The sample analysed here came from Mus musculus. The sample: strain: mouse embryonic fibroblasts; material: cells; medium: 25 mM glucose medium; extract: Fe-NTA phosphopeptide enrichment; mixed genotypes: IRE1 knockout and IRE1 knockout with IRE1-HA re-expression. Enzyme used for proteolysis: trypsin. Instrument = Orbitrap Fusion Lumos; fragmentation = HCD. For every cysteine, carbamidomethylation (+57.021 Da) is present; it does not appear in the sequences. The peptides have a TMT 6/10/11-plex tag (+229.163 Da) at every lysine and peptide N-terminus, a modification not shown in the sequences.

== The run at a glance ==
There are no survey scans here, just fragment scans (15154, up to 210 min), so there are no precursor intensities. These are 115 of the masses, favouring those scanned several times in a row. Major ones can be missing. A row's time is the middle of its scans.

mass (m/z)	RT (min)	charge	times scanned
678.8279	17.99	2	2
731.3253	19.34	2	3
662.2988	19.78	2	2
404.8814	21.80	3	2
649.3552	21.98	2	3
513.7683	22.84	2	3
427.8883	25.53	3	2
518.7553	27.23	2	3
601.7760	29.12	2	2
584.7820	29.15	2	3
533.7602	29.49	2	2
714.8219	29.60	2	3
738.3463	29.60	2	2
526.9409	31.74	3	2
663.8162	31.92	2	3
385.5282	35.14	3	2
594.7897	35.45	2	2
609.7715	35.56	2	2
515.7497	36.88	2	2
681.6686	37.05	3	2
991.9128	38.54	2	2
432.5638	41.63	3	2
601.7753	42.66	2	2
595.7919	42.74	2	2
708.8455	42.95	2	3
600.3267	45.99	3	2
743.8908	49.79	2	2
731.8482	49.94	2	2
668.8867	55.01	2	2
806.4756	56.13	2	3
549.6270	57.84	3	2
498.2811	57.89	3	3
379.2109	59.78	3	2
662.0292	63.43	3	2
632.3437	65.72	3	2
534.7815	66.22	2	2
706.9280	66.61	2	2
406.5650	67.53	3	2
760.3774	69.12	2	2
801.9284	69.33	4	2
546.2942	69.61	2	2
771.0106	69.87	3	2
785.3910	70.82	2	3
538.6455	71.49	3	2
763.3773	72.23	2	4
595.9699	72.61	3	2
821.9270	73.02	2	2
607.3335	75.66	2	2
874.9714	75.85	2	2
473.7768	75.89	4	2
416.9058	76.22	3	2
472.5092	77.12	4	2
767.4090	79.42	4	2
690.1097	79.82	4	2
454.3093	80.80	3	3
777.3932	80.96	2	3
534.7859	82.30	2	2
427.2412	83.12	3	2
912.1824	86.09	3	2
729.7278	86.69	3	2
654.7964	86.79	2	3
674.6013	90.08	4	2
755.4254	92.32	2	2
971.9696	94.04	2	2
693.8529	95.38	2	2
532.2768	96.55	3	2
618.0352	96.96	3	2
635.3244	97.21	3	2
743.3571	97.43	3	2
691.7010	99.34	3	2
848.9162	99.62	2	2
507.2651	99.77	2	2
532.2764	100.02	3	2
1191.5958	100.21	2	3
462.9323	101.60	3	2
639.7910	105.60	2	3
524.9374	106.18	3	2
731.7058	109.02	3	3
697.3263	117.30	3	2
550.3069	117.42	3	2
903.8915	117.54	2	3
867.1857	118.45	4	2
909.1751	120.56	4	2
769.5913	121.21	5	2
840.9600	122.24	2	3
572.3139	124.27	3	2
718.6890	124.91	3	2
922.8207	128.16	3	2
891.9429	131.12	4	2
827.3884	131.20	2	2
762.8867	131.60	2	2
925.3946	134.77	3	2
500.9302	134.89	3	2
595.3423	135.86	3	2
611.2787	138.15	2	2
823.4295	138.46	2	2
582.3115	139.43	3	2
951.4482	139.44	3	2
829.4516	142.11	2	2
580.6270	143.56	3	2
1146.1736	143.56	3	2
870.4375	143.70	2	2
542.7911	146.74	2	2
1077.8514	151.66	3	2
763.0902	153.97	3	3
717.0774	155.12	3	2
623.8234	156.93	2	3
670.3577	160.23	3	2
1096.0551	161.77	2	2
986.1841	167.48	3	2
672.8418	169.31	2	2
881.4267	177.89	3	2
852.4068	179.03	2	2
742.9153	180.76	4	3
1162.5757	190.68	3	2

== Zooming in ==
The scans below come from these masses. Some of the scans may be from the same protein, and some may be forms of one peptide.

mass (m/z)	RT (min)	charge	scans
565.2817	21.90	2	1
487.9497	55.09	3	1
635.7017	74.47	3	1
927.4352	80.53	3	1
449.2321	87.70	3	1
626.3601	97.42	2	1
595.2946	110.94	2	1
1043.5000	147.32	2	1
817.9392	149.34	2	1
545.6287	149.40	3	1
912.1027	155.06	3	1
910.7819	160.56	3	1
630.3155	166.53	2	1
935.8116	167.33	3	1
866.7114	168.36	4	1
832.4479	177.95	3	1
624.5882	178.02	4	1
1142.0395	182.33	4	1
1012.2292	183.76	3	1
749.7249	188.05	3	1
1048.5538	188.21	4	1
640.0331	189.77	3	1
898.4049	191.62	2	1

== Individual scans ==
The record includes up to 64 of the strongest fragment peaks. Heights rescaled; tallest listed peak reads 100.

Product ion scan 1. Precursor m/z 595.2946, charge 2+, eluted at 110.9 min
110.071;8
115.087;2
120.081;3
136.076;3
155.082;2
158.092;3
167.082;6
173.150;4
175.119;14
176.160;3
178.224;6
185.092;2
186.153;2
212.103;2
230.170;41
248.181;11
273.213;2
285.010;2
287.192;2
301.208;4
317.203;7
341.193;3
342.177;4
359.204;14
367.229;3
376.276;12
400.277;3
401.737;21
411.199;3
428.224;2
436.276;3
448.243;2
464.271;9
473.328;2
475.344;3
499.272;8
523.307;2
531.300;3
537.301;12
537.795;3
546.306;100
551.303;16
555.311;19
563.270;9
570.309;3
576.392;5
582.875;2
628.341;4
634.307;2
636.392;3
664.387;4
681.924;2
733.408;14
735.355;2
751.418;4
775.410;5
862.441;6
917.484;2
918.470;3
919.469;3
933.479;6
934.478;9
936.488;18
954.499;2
First choice: SFSIS[Phospho]PSR
Certainty: almost certain
Other candidates: none found
Source protein: Protein SON (Son, Q9QX47)
Matched peaks:
120.08	imm. F
158.09	y(1)-NH3
167.08	PS-H2O internal
175.12	y(1)
185.09	PS internal
230.17	whole tag
317.20	b(1)
341.19	y(3)-H2O
342.18	y(3)-NH3
359.20	y(3)
428.22	y(4)-H3PO4
436.28	a(2)
464.27	b(2)
523.31	a(3)
546.31	precursor-H3PO4++
551.30	b(3)
628.34	y(6)-H3PO4
636.39	a(4)
664.39	b(4)
733.41	b(5)-H3PO4
775.41	y(7)-H3PO4

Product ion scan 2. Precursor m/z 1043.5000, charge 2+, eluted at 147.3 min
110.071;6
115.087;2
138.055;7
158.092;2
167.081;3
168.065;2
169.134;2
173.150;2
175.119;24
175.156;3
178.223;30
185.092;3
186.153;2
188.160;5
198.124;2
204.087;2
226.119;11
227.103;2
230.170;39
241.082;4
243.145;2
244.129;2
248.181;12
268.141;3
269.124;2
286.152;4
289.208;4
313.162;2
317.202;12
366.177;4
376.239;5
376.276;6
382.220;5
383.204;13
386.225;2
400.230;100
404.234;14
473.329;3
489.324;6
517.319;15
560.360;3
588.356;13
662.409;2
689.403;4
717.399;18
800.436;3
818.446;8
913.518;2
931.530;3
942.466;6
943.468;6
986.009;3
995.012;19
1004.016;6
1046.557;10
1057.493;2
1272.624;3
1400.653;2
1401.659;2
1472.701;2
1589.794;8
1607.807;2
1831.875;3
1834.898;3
First choice: SSLAETLDS[Phospho]TGSLDPQR
Certainty: about even
Other candidates: SSLAETLDSTGS[Phospho]LDPQR - less likely; SSLAETLDST[Phospho]GSLDPQR - less likely
Source protein: Solute carrier family 23 member 2 (Slc23a2, Q9EPR4)
Matched peaks, taking the likeliest candidate:
158.09	y(1)-NH3
175.12	y(1)
198.12	PQ-CO internal
226.12	PQ internal
230.17	whole tag
286.15	y(2)-NH3
289.21	a(1)
317.20	b(1)
376.24	a(2)
382.22	y(3)-H2O
383.20	y(3)-NH3
386.23	b(2)-H2O
400.23	y(3)
404.23	b(2)
489.32	a(3)
517.32	b(3)
560.36	a(4)
588.36	b(4)
689.40	a(5)
717.40	b(5)
800.44	b(6)-H2O
818.45	b(6)
913.52	b(7)-H2O
931.53	b(7)
942.47	y(9)-H3PO4
943.47	y(9)-H3PO4 isotope
1046.56	b(8)
1057.49	y(10)-H3PO4
1400.65	y(13)-H3PO4
1401.66	y(13)-H3PO4 isotope

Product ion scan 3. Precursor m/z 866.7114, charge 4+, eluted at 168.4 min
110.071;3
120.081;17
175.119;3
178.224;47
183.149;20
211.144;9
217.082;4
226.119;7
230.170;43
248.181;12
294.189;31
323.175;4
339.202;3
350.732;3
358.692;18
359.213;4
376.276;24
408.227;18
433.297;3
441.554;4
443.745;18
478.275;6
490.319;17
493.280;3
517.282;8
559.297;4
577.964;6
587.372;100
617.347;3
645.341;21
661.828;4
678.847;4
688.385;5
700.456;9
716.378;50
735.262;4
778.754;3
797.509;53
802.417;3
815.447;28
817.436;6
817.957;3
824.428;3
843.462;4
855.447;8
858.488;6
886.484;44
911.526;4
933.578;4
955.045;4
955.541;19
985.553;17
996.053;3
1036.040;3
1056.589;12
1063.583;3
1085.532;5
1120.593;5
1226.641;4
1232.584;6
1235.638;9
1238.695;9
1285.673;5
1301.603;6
First choice: ESAQAVAVALS[Phospho]PKESSEDTEVPLPNK
Certainty: highly likely
Other candidates: none found
Source protein: Protein SON (Son, Q9QX47)
Matched peaks:
183.15	PL-CO internal
211.14	PL internal
217.08	ES internal
230.17	whole tag
294.19	y(3)++
350.73	y(4)++
359.21	b(1)
376.28	y(1)
490.32	y(2)
517.28	b(3)
587.37	y(3)
617.35	a(4)
645.34	b(4)
688.39	a(5)
700.46	y(4)
716.38	b(5)
797.51	y(5)
815.45	b(6)
858.49	a(7)
886.48	b(7)
911.53	b(14)-H3PO4++
955.05	b(15)-H3PO4++
985.55	b(8)
1056.59	b(9)
1120.59	b(18)-H3PO4++
1235.64	b(20)-H3PO4++
1238.70	b(11)-H3PO4

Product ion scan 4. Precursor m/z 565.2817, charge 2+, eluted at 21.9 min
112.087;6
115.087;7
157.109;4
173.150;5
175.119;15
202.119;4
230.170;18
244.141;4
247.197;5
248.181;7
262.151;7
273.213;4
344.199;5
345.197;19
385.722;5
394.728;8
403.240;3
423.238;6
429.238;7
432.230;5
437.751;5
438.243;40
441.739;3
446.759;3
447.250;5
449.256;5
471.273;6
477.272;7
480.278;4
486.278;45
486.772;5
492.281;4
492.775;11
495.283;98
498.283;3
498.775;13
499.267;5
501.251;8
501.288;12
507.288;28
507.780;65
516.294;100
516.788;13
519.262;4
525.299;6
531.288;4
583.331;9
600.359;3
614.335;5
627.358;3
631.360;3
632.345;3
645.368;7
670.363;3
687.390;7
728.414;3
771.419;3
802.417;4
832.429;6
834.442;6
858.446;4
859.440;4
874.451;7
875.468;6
First choice: DSSLRS[Phospho]R
Certainty: almost certain
Other candidates: none found
Source protein: Protein SON (Son, Q9QX47)
Matched peaks:
112.09	imm. R-NH3
157.11	y(1)-H2O
175.12	y(1)
230.17	whole tag
244.14	y(2)-H3PO4
344.20	y(6)-H3PO4++
345.20	b(1)
385.72	b(5)-H2O++
394.73	b(5)++
429.24	b(6)-H3PO4++
432.23	b(2)
501.25	b(3)-H2O
516.29	precursor-H3PO4++
519.26	b(3)
600.36	y(5)-H3PO4
614.34	b(4)-H2O
632.35	b(4)
687.39	y(6)-H3PO4
771.42	b(5)-NH3

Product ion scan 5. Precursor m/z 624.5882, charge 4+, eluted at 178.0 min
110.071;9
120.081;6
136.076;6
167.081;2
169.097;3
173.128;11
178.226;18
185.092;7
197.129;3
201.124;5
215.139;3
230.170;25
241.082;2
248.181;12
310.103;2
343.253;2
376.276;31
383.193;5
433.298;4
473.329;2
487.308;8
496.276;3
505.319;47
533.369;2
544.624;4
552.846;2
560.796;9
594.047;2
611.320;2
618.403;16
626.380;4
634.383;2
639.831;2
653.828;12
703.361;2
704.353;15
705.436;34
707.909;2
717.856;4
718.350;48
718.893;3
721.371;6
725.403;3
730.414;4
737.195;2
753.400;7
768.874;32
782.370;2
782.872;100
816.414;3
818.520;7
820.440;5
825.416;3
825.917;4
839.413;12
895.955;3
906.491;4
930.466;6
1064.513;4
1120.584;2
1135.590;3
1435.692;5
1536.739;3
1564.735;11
First choice: EFRETVEEGEEIISLEK
Certainty: almost certain
Other candidates: none found
Source protein: Nuclear autoantigenic sperm protein (Nasp, Q99MD9)
Matched peaks:
120.08	imm. F
173.13	TV-CO internal
201.12	TV internal
230.17	whole tag
376.28	y(1)
487.31	y(2)-H2O
496.28	b(6)++
505.32	y(2)
560.80	b(7)++
618.40	y(3)
634.38	a(3)
653.83	b(9)++
705.44	y(4)
718.35	b(10)++
782.87	b(11)++
818.52	y(5)
839.41	b(12)++
895.96	b(13)++
930.47	b(14)-H2O++
1120.58	b(7)
1435.69	b(10)
1536.74	a(11)
1564.74	b(11)

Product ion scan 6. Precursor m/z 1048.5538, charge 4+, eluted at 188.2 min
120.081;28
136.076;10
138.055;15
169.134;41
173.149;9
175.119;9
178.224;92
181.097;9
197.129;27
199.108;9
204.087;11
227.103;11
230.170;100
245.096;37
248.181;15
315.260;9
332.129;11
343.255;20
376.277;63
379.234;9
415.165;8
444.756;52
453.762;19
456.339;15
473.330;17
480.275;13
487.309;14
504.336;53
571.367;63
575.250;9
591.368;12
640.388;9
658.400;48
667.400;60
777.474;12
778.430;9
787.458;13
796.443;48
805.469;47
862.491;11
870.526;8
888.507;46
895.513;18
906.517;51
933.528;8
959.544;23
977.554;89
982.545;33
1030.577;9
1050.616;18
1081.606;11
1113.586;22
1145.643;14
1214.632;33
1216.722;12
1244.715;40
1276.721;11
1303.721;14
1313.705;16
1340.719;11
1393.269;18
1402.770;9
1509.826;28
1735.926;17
First choice: ILDSFTAAPVPM[Oxidation]STAALKS[Phospho]PEPVVTMSVEYQK
Certainty: highly likely
Other candidates: ILDSFTAAPVPM[Oxidation]S[Phospho]TAALKSPEPVVTMSVEYQK - less likely
Source protein: Protein SON (Son, Q9QX47)
Matched peaks, taking the likeliest candidate:
120.08	imm. F
136.08	imm. Y
169.13	PV-CO internal
197.13	PV internal
199.11	PE-CO internal
227.10	PE internal
230.17	whole tag
245.10	PM[Oxidation] internal
315.26	a(1)
332.13	PM[Oxidation]S internal
343.26	b(1)
376.28	y(1)
456.34	b(2)
487.31	y(2)-NH3
504.34	y(2)
571.37	b(3)
575.25	PM[Oxidation]STAA internal
640.39	b(4)-H2O
658.40	b(4)
667.40	y(3)
777.47	a(5)
778.43	y(4)-H2O
787.46	b(5)-H2O
796.44	y(4)
805.47	b(5)
888.51	b(6)-H2O
895.51	y(5)
906.52	b(6)
959.54	b(7)-H2O
977.55	b(7)
982.55	y(6)
1030.58	b(8)-H2O
1081.61	y(15)-H3PO4++
1113.59	y(7)
1145.64	b(9)
1214.63	y(8)
1216.72	a(10)
1244.72	b(10)
1313.71	y(9)
1509.83	y(11)
1735.93	y(13)

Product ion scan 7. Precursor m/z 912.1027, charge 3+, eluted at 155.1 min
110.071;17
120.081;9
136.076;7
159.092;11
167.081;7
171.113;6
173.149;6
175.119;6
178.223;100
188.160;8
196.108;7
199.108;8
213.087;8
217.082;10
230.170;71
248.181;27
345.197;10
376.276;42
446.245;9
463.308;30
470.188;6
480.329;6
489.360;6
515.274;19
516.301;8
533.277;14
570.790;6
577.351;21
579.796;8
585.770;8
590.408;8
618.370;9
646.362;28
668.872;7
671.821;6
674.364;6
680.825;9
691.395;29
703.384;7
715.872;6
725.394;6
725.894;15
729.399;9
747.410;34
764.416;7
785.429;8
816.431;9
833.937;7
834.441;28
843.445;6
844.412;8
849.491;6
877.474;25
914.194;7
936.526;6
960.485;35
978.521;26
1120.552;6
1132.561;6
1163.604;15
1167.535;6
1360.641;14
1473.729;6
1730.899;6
First choice: DTSLTSGS[Phospho]PTSDLGQTWNNSK
Certainty: highly likely
Other candidates: none found
Source protein: Protein prune homolog 2 (Prune2, Q52KR3)
Matched peaks:
159.09	imm. W
171.11	LG internal
199.11	PT internal
230.17	whole tag
345.20	b(1)
376.28	y(1)
446.25	b(2)
463.31	y(2)
533.28	b(3)
577.35	y(3)
618.37	a(4)
646.36	b(4)
674.36	y(4)-NH3
691.40	y(4)
729.40	b(5)-H2O
747.41	b(5)
816.43	b(6)-H2O
834.44	b(6)
877.47	y(5)
960.49	b(8)-H3PO4
978.52	y(6)
1163.60	y(8)
1360.64	b(12)-H3PO4
1473.73	b(13)-H3PO4

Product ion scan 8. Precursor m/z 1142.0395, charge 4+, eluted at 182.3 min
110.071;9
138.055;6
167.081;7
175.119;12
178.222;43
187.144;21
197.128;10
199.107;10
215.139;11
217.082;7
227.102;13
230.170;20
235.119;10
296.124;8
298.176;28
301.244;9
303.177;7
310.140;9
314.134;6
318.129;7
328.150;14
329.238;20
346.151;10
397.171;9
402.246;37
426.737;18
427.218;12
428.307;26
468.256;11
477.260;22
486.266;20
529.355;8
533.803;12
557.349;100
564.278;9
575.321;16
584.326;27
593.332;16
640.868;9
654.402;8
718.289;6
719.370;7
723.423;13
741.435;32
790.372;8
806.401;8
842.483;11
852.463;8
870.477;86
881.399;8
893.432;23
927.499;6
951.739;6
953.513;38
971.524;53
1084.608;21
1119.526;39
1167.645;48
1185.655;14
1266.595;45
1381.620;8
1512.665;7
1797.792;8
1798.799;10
First choice: VVEPSETLTIVSETPTEVHPEPS[Phospho]PSTMDFPESSTTDVQR
Certainty: about even
Other candidates: VVEPSETLTIVSET[Phospho]PTEVHPEPSPSTMDFPESSTTDVQR - less likely; VVEPSETLTIVS[Phospho]ETPTEVHPEPSPSTMDFPESSTTDVQR - less likely
Source protein: Protein SON (Son, Q9QX47)
Matched peaks, taking the likeliest candidate:
110.07	imm. H
175.12	y(1)
187.14	TL-CO internal
197.13	TL-H2O internal
199.11	TP internal
215.14	TL internal
217.08	SE internal
227.10	EP internal
230.17	whole tag
235.12	HP internal
296.12	EPS-H2O internal
301.24	a(1)
303.18	y(2)
310.14	ETP-H2O internal
314.13	EPS internal
318.13	SET internal
328.15	ETP internal
329.24	b(1)
402.25	y(3)
427.22	PTEV internal
428.31	b(2)
529.36	a(3)
557.35	b(3)
564.28	PTEVH internal
654.40	b(4)
719.37	y(6)
723.42	b(5)-H2O
741.44	b(5)
806.40	y(7)
842.48	a(6)
852.46	b(6)-H2O
870.48	b(6)
893.43	y(8)
953.51	b(7)-H2O
971.52	b(7)
1084.61	b(8)
1119.53	y(10)
1167.65	b(9)-H2O
1185.66	b(9)
1266.60	y(11)
1381.62	y(12)
1512.67	y(13)
1797.79	y(16)
1798.80	y(16) isotope

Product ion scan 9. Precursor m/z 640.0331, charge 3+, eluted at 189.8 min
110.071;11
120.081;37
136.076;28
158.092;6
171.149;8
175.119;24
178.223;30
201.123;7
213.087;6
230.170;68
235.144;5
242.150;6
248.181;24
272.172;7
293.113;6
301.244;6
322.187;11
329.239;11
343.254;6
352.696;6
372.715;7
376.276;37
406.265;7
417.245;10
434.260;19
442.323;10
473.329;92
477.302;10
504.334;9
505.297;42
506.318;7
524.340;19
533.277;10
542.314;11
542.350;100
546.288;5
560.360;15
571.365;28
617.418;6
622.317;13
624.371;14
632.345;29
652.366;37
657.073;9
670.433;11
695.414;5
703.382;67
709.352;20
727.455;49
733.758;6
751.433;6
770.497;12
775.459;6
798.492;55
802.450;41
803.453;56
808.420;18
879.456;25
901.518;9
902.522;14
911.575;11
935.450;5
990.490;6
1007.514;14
First choice: VLEVGALQAVYELER
Certainty: almost certain
Other candidates: none found
Source protein: DNA-directed RNA polymerase I subunit RPA1 (Polr1a, O35134)
Matched peaks:
136.08	imm. Y
158.09	y(1)-NH3
175.12	y(1)
230.17	whole tag
242.15	GAL internal
301.24	a(1)
329.24	b(1)
417.25	y(3)
442.32	b(2)
546.29	y(4)
571.37	b(3)
670.43	b(4)
709.35	y(5)
727.46	b(5)
770.50	a(6)
798.49	b(6)
808.42	y(6)
879.46	y(7)
911.58	b(7)
990.49	y(8)-NH3
1007.51	y(8)

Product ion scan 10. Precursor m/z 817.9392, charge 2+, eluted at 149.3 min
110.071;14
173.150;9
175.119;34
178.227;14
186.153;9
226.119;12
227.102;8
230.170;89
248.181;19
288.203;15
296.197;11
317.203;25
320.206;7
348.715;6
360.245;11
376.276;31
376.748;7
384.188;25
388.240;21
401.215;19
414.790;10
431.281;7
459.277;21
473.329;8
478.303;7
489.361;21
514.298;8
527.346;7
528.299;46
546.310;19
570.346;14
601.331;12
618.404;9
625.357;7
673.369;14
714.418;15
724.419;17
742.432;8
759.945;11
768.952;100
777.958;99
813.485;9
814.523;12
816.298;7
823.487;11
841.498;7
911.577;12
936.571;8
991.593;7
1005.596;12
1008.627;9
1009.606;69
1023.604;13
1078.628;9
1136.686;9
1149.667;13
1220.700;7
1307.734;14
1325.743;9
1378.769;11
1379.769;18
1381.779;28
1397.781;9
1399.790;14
First choice: SAAS[Phospho]PVVISIPER
Certainty: almost certain
Other candidates: none found
Source protein: Protein SON (Son, Q9QX47)
Matched peaks:
175.12	y(1)
227.10	PE internal
230.17	whole tag
296.20	PVV internal
317.20	b(1)
360.25	a(2)
384.19	y(3)-NH3
388.24	b(2)
401.22	y(3)
431.28	a(3)
459.28	b(3)
514.30	y(4)
528.30	b(4)-H3PO4
601.33	y(5)
625.36	b(5)-H3PO4
714.42	y(6)
724.42	b(6)-H3PO4
768.95	precursor-H3PO4++
813.49	y(7)
823.49	b(7)-H3PO4
936.57	b(8)-H3PO4
991.59	y(9)-H2O
1009.61	y(9)
1023.60	b(9)-H3PO4
1078.63	y(10)-H3PO4
1136.69	b(10)-H3PO4
1149.67	y(11)-H3PO4
1220.70	y(12)-H3PO4

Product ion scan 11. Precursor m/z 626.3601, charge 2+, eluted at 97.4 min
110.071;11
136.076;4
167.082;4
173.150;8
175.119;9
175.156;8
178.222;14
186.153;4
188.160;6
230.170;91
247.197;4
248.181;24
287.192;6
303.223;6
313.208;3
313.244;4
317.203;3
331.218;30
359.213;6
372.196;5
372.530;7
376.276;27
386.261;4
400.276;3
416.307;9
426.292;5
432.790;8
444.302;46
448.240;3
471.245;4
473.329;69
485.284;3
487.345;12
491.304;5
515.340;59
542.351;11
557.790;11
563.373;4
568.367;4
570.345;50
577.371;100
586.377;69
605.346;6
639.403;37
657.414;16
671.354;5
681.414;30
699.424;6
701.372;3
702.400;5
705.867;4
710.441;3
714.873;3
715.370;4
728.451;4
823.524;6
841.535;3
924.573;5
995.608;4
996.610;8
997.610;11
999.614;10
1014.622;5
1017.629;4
First choice: TLAPS[Phospho]PK
Certainty: almost certain
Other candidates: none found
Source protein: Mitotic checkpoint serine/threonine-protein kinase BUB1 (Bub1, O08901)
Matched peaks:
230.17	whole tag
303.22	a(1)
331.22	b(1)
376.28	y(1)
416.31	a(2)
426.29	b(2)-H2O
444.30	b(2)
473.33	y(2)
487.35	a(3)
515.34	b(3)
542.35	y(3)-H3PO4
577.37	precursor-H3PO4++
639.40	y(4)-H3PO4
681.41	b(5)-H3PO4
710.44	y(5)-H3PO4
823.52	y(6)-H3PO4

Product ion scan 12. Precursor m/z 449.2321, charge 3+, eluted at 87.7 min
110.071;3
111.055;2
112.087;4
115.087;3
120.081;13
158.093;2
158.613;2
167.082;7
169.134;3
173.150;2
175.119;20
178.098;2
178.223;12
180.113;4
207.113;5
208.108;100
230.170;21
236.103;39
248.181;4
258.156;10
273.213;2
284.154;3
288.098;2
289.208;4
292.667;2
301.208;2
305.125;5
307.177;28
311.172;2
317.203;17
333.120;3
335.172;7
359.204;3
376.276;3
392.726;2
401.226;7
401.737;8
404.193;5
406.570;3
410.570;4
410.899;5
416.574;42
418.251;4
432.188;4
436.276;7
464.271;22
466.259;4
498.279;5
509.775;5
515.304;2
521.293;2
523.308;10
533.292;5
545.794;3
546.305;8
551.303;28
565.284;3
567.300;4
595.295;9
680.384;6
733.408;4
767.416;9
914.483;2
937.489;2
Compared with scan 1, this peptide measures about 156.10 Da heavier. Recurring here: scan 1's b(1), b(2), b(3) and y(1). Moved by the same mass: scan 1's y(3) to 515.30 (y(4) here).
First choice: SFSIS[Phospho]PSRR
Certainty: almost certain
Other candidates: none found
Source protein: Protein SON (Son, Q9QX47)
Matched peaks:
112.09	imm. R-NH3
120.08	imm. F
158.09	y(1)-NH3
175.12	y(1)
230.17	whole tag
258.16	y(4)++
289.21	a(1)
292.67	y(5)-H3PO4++
317.20	b(1)
392.73	y(7)-H3PO4++
401.23	y(3)-NH3
416.57	precursor-H3PO4+++
418.25	y(3)
436.28	a(2)
464.27	b(2)
466.26	y(8)-H3PO4++
498.28	y(4)-NH3
515.30	y(4)
523.31	a(3)
533.29	b(3)-H2O
551.30	b(3)
733.41	b(5)-H3PO4

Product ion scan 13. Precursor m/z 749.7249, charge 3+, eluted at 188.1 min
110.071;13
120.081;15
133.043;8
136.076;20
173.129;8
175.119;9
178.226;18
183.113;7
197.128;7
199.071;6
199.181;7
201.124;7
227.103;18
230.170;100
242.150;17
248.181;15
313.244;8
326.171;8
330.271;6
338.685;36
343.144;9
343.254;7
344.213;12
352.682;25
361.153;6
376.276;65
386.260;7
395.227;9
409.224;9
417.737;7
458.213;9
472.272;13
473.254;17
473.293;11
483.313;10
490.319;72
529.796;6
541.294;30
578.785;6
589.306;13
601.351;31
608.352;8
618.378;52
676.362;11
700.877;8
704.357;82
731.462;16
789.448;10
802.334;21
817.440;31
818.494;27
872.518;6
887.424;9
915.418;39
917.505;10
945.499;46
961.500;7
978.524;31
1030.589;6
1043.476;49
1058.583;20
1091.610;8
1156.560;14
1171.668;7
First choice: NQS[Phospho]YLQLLCSLQNK
Certainty: almost certain
Other candidates: none found
Source protein: Outer kinetochore KNL1 complex subunit ZWINT (Zwint, Q9CQU5)
Matched peaks:
133.04	imm. C(cam)
136.08	imm. Y
173.13	SL-CO internal
183.11	SL-H2O internal
201.12	SL internal
230.17	whole tag
242.15	LQ internal
343.14	LCS-H2O internal
344.21	b(1)
361.15	LCS internal
376.28	y(1)
472.27	b(2)
473.29	y(2)-NH3
490.32	y(2)
541.29	b(3)-H3PO4
601.35	y(3)-NH3
618.38	y(3)
704.36	b(4)-H3PO4
731.46	y(4)
802.33	b(4)
817.44	b(5)-H3PO4
818.49	y(5)
887.42	a(5)
915.42	b(5)
945.50	b(6)-H3PO4
961.50	y(6)-NH3
978.52	y(6)
1043.48	b(6)
1058.58	b(7)-H3PO4
1091.61	y(7)
1156.56	b(7)
1171.67	b(8)-H3PO4

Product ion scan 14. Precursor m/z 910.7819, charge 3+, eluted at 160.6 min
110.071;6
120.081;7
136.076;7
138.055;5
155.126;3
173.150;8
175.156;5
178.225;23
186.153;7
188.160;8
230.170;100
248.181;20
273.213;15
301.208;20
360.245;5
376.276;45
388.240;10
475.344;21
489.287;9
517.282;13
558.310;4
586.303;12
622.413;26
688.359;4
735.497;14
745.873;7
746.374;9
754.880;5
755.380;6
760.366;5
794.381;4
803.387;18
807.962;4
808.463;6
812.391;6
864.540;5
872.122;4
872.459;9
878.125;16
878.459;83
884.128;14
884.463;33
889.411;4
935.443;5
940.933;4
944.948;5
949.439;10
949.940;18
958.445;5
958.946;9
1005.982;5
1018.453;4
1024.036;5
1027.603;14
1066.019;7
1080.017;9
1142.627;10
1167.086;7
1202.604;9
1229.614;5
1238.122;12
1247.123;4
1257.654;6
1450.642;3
First choice: ASES[Phospho]SSEEKDDYEIFVK
Certainty: highly likely
Other candidates: ASESS[Phospho]SEEKDDYEIFVK - less likely; ASESSS[Phospho]EEKDDYEIFVK - less likely
Source protein: Protein SON (Son, Q9QX47)
Matched peaks, taking the likeliest candidate:
120.08	imm. F
136.08	imm. Y
230.17	whole tag
273.21	a(1)
301.21	b(1)
360.25	a(2)
376.28	y(1)
388.24	b(2)
475.34	y(2)
489.29	a(3)
517.28	b(3)
586.30	b(4)-H3PO4
622.41	y(3)
688.36	b(9)-H3PO4++
735.50	y(4)
745.87	b(10)-H3PO4++
746.37	b(10)-H3PO4++ isotope
760.37	b(6)-H3PO4
803.39	b(11)-H3PO4++
807.96	y(9)++
808.46	y(9)++ isotope
864.54	y(5)
878.13	precursor-H3PO4+++
889.41	b(7)-H3PO4
949.44	b(13)-H3PO4++
949.94	b(13)-H3PO4++ isotope
1005.98	b(14)-H3PO4++
1018.45	b(8)-H3PO4
1024.04	y(13)++
1027.60	y(6)
1142.63	y(7)
1257.65	y(8)

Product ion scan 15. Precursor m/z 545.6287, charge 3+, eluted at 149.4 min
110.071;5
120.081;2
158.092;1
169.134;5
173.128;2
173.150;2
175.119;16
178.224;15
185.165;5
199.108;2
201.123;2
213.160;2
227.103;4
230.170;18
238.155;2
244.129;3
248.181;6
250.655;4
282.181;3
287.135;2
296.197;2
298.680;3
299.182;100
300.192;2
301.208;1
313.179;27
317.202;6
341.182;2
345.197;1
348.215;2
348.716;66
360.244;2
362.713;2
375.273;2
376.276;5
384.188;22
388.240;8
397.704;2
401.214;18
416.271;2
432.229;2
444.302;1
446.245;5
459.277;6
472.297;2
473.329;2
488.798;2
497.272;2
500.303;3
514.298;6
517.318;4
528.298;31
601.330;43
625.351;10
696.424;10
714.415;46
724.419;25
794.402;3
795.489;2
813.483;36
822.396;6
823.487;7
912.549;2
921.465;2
Same neutral mass as scan 10, in a different charge state and at about the same time. The peaks in common include scan 10's b(2), b(3), y(1), y(3), y(4), y(5), y(6) and y(7).
First choice: SAAS[Phospho]PVVISIPER
Certainty: almost certain
Other candidates: none found
Source protein: Protein SON (Son, Q9QX47)
Matched peaks:
158.09	y(1)-NH3
173.13	IS-CO internal
175.12	y(1)
185.17	VI-CO internal
199.11	PE-CO internal
201.12	IS internal
213.16	VI internal
227.10	PE internal
230.17	whole tag
282.18	VIS-H2O internal
287.14	y(2)-NH3
296.20	PVV internal
300.19	VIS internal
317.20	b(1)
360.24	a(2)
384.19	y(3)-NH3
388.24	b(2)
401.21	y(3)
459.28	b(3)
497.27	y(4)-NH3
514.30	y(4)
528.30	b(4)-H3PO4
601.33	y(5)
625.35	b(5)-H3PO4
714.42	y(6)
724.42	b(6)-H3PO4
794.40	a(6)
813.48	y(7)
822.40	b(6)
823.49	b(7)-H3PO4
912.55	y(8)
921.47	b(7)

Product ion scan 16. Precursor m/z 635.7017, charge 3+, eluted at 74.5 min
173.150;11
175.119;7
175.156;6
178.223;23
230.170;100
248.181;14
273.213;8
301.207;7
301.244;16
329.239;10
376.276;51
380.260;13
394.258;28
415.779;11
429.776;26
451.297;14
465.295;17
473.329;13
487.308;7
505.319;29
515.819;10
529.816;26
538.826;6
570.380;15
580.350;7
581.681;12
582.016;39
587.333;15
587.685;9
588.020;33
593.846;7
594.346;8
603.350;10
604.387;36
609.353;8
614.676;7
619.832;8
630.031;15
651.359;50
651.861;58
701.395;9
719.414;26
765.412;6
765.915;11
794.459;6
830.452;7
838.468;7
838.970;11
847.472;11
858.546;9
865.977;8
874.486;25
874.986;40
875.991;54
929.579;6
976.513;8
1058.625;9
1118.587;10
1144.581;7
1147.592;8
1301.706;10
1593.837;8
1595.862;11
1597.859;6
First choice: AKEAAEQDVEK
Certainty: almost certain
Other candidates: none found
Source protein: Large ribosomal subunit protein eL13 (Rpl13, P47963)
Matched peaks:
230.17	whole tag
273.21	a(1)
301.21	b(1)
376.28	y(1)
394.26	b(3)++
429.78	b(4)++
465.30	b(5)++
487.31	y(2)-H2O
505.32	y(2)
529.82	b(6)++
593.85	b(7)++
594.35	b(7)++ isotope
604.39	y(3)
630.03	precursor-NH3+++
651.36	b(8)++
651.86	b(8)++ isotope
719.41	y(4)
765.41	b(10)++
765.92	b(10)++ isotope
830.45	y(5)-NH3
847.47	y(5)
858.55	b(4)
929.58	b(5)
976.51	y(6)
1058.63	b(6)
1118.59	y(8)
1301.71	b(8)

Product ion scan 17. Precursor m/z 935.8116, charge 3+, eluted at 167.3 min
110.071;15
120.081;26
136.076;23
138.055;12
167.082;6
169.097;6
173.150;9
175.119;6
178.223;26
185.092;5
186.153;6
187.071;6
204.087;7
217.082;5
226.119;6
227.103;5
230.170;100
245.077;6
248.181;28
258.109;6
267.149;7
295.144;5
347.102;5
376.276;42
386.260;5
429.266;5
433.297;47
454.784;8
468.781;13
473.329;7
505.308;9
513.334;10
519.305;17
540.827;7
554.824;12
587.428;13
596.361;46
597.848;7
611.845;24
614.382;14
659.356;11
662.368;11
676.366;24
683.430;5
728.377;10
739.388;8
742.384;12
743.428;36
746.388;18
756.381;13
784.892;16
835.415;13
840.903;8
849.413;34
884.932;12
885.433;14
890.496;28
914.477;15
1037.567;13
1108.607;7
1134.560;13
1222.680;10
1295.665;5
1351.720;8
First choice: KYGETANECGEAFFFYGK
Certainty: almost certain
Other candidates: none found
Source protein: Nuclear autoantigenic sperm protein (Nasp, Q99MD9)
Matched peaks:
120.08	imm. F
136.08	imm. Y
187.07	GE internal
230.17	whole tag
258.11	GEA internal
267.15	FF-CO internal
295.14	FF internal
347.10	ECG internal
376.28	y(1)
433.30	y(2)
468.78	b(4)++
519.31	b(5)++
554.82	b(6)++
587.43	b(1)
596.36	y(3)
611.85	b(7)++
676.37	b(8)++
743.43	y(4)
756.38	b(9)++
784.89	b(10)++
840.90	b(11)-NH3++
849.41	b(11)++
884.93	b(12)++
885.43	b(12)++ isotope
890.50	y(5)
1037.57	y(6)
1108.61	y(7)
1222.68	b(7)
1351.72	b(8)

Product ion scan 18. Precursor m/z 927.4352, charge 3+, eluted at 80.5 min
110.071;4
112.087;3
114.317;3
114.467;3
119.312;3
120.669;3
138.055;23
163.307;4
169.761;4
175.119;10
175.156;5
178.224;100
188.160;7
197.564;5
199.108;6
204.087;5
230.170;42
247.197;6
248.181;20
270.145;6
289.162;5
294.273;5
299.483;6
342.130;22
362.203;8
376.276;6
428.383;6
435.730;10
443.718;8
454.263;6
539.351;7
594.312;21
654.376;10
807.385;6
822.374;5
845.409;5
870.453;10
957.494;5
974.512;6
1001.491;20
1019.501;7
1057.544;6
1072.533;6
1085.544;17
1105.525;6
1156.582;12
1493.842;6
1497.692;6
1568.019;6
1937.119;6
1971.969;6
First choice: HSLSSESQAPEDIAPPGSS[Phospho]PHANR
Certainty: highly likely
Other candidates: HSLSSESQAPEDIAPPGS[Phospho]SPHANR - less likely
Source protein: Epidermal growth factor receptor kinase substrate 8-like protein 2 (Eps8l2, Q99K30)
Matched peaks, taking the likeliest candidate:
110.07	imm. H
112.09	imm. R-NH3
175.12	y(1)
230.17	whole tag
289.16	y(2)
342.13	PED internal
362.20	b(5)-H2O++
435.73	b(6)++
454.26	b(2)
539.35	a(3)
594.31	y(5)
654.38	b(4)
807.39	y(8)-H3PO4
870.45	b(6)
1001.49	y(10)-H3PO4
1057.54	a(8)
1072.53	y(11)-H3PO4
1085.54	b(8)
1156.58	b(9)
1497.69	b(12)

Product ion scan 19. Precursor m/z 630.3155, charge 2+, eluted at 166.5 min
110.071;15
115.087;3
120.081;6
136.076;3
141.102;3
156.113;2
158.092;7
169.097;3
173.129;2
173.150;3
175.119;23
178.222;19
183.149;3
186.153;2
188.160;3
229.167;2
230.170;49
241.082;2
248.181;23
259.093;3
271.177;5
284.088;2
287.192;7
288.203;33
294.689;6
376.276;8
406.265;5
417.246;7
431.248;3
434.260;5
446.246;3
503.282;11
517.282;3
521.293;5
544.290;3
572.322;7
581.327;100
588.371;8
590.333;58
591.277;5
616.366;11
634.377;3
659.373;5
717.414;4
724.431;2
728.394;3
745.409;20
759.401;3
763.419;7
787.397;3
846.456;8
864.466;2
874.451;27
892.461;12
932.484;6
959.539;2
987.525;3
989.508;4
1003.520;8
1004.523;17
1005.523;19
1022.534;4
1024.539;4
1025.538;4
First choice: GFS[Phospho]LEELR
Certainty: almost certain
Other candidates: none found
Source protein: Large ribosomal subunit protein eL13 (Rpl13, P47963)
Matched peaks:
120.08	imm. F
158.09	y(1)-NH3
175.12	y(1)
230.17	whole tag
241.08	EE-H2O internal
259.09	EE internal
271.18	y(2)-NH3
287.19	b(1)
288.20	y(2)
406.27	a(2)
417.25	y(3)
434.26	b(2)
503.28	b(3)-H3PO4
581.33	precursor-H3PO4++
616.37	b(4)-H3PO4
659.37	y(5)
728.39	y(6)-H3PO4
745.41	b(5)-H3PO4
874.45	b(6)-H3PO4

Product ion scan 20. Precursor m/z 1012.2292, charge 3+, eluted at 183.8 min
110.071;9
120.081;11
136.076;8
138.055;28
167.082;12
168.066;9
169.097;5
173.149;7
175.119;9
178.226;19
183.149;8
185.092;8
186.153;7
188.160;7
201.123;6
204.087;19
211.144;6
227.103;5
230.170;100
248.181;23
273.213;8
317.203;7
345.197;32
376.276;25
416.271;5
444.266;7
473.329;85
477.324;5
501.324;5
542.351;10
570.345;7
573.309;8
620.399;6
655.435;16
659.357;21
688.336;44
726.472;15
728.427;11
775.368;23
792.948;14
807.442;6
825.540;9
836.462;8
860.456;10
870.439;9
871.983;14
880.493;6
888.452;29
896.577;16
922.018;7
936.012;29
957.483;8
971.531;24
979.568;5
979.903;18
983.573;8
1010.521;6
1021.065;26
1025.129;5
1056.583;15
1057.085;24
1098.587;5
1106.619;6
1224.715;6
First choice: DVEDSLPIKESAQAVAVALS[Phospho]PK
Certainty: almost certain
Other candidates: none found
Source protein: Protein SON (Son, Q9QX47)
Matched peaks:
183.15	LP-CO internal
201.12	SL internal
211.14	LP internal
230.17	whole tag
317.20	a(1)
345.20	b(1)
376.28	y(1)
416.27	a(2)
444.27	b(2)
473.33	y(2)
542.35	y(3)-H3PO4
573.31	b(3)
655.44	y(4)-H3PO4
688.34	b(4)
726.47	y(5)-H3PO4
728.43	b(9)++
775.37	b(5)
792.95	b(10)++
825.54	y(6)-H3PO4
836.46	b(11)++
860.46	a(6)
870.44	b(6)-H2O
871.98	b(12)++
888.45	b(6)
896.58	y(7)-H3PO4
936.01	b(13)++
971.53	b(14)++
979.57	precursor-H3PO4+++
1021.07	b(15)++
1025.13	y(16)-H3PO4++
1056.58	b(16)++
1057.09	b(16)++ isotope
1098.59	b(8)

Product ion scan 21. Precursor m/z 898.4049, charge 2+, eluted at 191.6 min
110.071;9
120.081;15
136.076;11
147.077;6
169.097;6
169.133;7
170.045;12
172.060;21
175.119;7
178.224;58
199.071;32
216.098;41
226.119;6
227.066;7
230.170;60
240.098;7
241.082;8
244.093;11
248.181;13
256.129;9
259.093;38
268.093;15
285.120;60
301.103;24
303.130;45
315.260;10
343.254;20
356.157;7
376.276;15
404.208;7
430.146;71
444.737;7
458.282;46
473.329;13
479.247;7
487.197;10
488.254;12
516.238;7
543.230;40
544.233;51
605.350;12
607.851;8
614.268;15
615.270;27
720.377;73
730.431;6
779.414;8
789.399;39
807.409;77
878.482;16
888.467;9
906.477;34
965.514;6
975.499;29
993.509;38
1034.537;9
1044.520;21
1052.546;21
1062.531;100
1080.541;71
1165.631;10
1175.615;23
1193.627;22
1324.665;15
First choice: IDFDSVSSIMASS[Phospho]Q
Certainty: highly likely
Other candidates: IDFDSVSSIMAS[Phospho]SQ - less likely
Source protein: Eukaryotic translation initiation factor 3 subunit K (Eif3k, Q9DBZ5)
Matched peaks, taking the likeliest candidate:
120.08	imm. F
147.08	y(1)
216.10	y(2)-H3PO4
230.17	whole tag
303.13	y(3)-H3PO4
315.26	a(1)
343.25	b(1)
458.28	b(2)
605.35	b(3)
720.38	b(4)
779.41	a(5)
789.40	b(5)-H2O
807.41	b(5)
878.48	a(6)
888.47	b(6)-H2O
906.48	b(6)
965.51	a(7)
975.50	b(7)-H2O
993.51	b(7)
1052.55	a(8)
1062.53	b(8)-H2O
1080.54	b(8)
1165.63	a(9)
1175.62	b(9)-H2O
1193.63	b(9)
1324.67	b(10)

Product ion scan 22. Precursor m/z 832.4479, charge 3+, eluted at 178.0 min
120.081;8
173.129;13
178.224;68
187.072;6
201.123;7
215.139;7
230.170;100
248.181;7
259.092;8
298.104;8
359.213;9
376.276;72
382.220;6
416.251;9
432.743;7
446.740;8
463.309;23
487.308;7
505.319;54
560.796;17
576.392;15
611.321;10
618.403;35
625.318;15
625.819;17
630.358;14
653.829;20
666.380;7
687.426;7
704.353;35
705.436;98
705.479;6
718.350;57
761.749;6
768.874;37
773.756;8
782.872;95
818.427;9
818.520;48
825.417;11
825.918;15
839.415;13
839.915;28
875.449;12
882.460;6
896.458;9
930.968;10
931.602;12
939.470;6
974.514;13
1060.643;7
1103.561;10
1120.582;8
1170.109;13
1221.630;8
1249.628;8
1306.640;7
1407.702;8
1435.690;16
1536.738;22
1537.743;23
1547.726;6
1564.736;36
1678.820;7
Same neutral mass as scan 5, in a different charge state and at about the same time. Recurring here: that scan's b(11), b(11)++, b(12)++, y(1), y(2), y(3), y(4) and y(5).
First choice: EFRETVEEGEEIISLEK
Certainty: almost certain
Other candidates: none found
Source protein: Nuclear autoantigenic sperm protein (Nasp, Q99MD9)
Matched peaks:
120.08	imm. F
173.13	TV-CO internal
187.07	EG internal
201.12	TV internal
230.17	whole tag
259.09	EE internal
359.21	b(1)
376.28	y(1)
446.74	b(5)++
487.31	y(2)-H2O
505.32	y(2)
560.80	b(7)++
618.40	y(3)
625.32	b(8)++
625.82	b(8)++ isotope
653.83	b(9)++
687.43	y(4)-H2O
705.44	y(4)
718.35	b(10)++
782.87	b(11)++
818.52	y(5)
839.42	b(12)++
875.45	b(5)-NH3
931.60	y(6)
939.47	b(14)++
974.51	b(6)-NH3
1060.64	y(7)
1103.56	b(7)-NH3
1120.58	b(7)
1221.63	a(8)
1249.63	b(8)
1306.64	b(9)
1407.70	a(10)
1435.69	b(10)
1536.74	a(11)
1537.74	a(11) isotope
1564.74	b(11)

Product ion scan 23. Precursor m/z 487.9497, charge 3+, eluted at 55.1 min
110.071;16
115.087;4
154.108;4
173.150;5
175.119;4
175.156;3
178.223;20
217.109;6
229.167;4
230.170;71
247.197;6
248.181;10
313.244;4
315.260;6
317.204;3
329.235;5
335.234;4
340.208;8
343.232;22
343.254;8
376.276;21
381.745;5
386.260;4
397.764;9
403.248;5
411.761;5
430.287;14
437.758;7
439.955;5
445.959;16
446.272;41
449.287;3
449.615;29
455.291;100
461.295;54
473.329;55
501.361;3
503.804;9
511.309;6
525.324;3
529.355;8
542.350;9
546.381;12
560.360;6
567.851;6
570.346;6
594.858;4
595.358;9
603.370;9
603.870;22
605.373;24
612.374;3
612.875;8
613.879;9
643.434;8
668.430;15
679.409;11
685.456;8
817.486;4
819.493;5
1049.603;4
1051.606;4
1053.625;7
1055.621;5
First choice: LSVRHS[Phospho]PK
Certainty: almost certain
Other candidates: none found
Source protein: Epidermal growth factor receptor kinase substrate 8-like protein 2 (Eps8l2, Q99K30)
Matched peaks:
110.07	imm. H
230.17	whole tag
315.26	a(1)
340.21	y(4)-H3PO4++
343.23	b(4)++
343.25	b(1)
376.28	y(1)
403.25	b(5)-NH3++
411.76	b(5)++
430.29	b(2)
446.27	b(6)-H3PO4++
455.29	precursor-H3PO4+++
473.33	y(2)
501.36	a(3)
511.31	y(7)-H3PO4++
529.36	b(3)
542.35	y(3)-H3PO4
668.43	b(4)-NH3
679.41	y(4)-H3PO4
685.46	b(4)

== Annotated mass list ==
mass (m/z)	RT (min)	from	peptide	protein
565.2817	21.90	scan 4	DSSLRS[Phospho]R	Son
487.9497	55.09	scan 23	LSVRHS[Phospho]PK	Eps8l2
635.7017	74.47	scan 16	AKEAAEQDVEK	Rpl13
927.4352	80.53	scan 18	HSLSSESQAPEDIAPPGSS[Phospho]PHANR (site uncertain)	Eps8l2
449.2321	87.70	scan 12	SFSIS[Phospho]PSRR	Son
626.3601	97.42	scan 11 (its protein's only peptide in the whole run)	TLAPS[Phospho]PK	Bub1 (rests on one peptide)
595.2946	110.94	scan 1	SFSIS[Phospho]PSR	Son
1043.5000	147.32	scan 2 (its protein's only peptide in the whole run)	SSLAETLDS[Phospho]TGSLDPQR (site uncertain)	Slc23a2 (rests on one peptide)
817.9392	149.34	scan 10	SAAS[Phospho]PVVISIPER	Son
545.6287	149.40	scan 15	SAAS[Phospho]PVVISIPER	Son
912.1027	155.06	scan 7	DTSLTSGS[Phospho]PTSDLGQTWNNSK	Prune2
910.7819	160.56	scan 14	ASES[Phospho]SSEEKDDYEIFVK (site uncertain)	Son
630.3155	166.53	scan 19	GFS[Phospho]LEELR	Rpl13
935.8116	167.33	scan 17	KYGETANECGEAFFFYGK	Nasp
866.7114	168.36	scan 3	ESAQAVAVALS[Phospho]PKESSEDTEVPLPNK	Son
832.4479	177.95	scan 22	EFRETVEEGEEIISLEK	Nasp
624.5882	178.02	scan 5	EFRETVEEGEEIISLEK	Nasp
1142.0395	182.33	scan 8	VVEPSETLTIVSETPTEVHPEPS[Phospho]PSTMDFPESSTTDVQR (site uncertain)	Son
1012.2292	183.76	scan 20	DVEDSLPIKESAQAVAVALS[Phospho]PK	Son
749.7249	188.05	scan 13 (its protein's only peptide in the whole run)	NQS[Phospho]YLQLLCSLQNK	Zwint (rests on one peptide)
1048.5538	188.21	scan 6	ILDSFTAAPVPM[Oxidation]STAALKS[Phospho]PEPVVTMSVEYQK (site uncertain)	Son
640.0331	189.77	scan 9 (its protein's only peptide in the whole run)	VLEVGALQAVYELER	Polr1a (rests on one peptide)
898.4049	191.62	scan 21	IDFDSVSSIMASS[Phospho]Q (site uncertain)	Eif3k

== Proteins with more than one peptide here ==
- Scans 1, 3, 4, 6, 8, 10, 12, 14, 15 and 20: 9 peptides of Protein SON (Son, Q9QX47). These scans cover residues 238-269, 295-333, 1704-1738, 1791-1820, 1844-1850 and 1973-1981 of its 2444 residues.
- Scans 5, 17 and 22: 2 peptides of Nuclear autoantigenic sperm protein (Nasp, Q99MD9). These scans cover residues 76-93 and 252-268 of its 773 residues.
- Scans 16 and 19: 2 peptides of Large ribosomal subunit protein eL13 (Rpl13, P47963). These scans cover residues 75-82 and 199-209 of its 211 residues.
- Scans 18 and 23: 2 peptides of Epidermal growth factor receptor kinase substrate 8-like protein 2 (Eps8l2, Q99K30). These scans cover residues 457-488 of its 729 residues.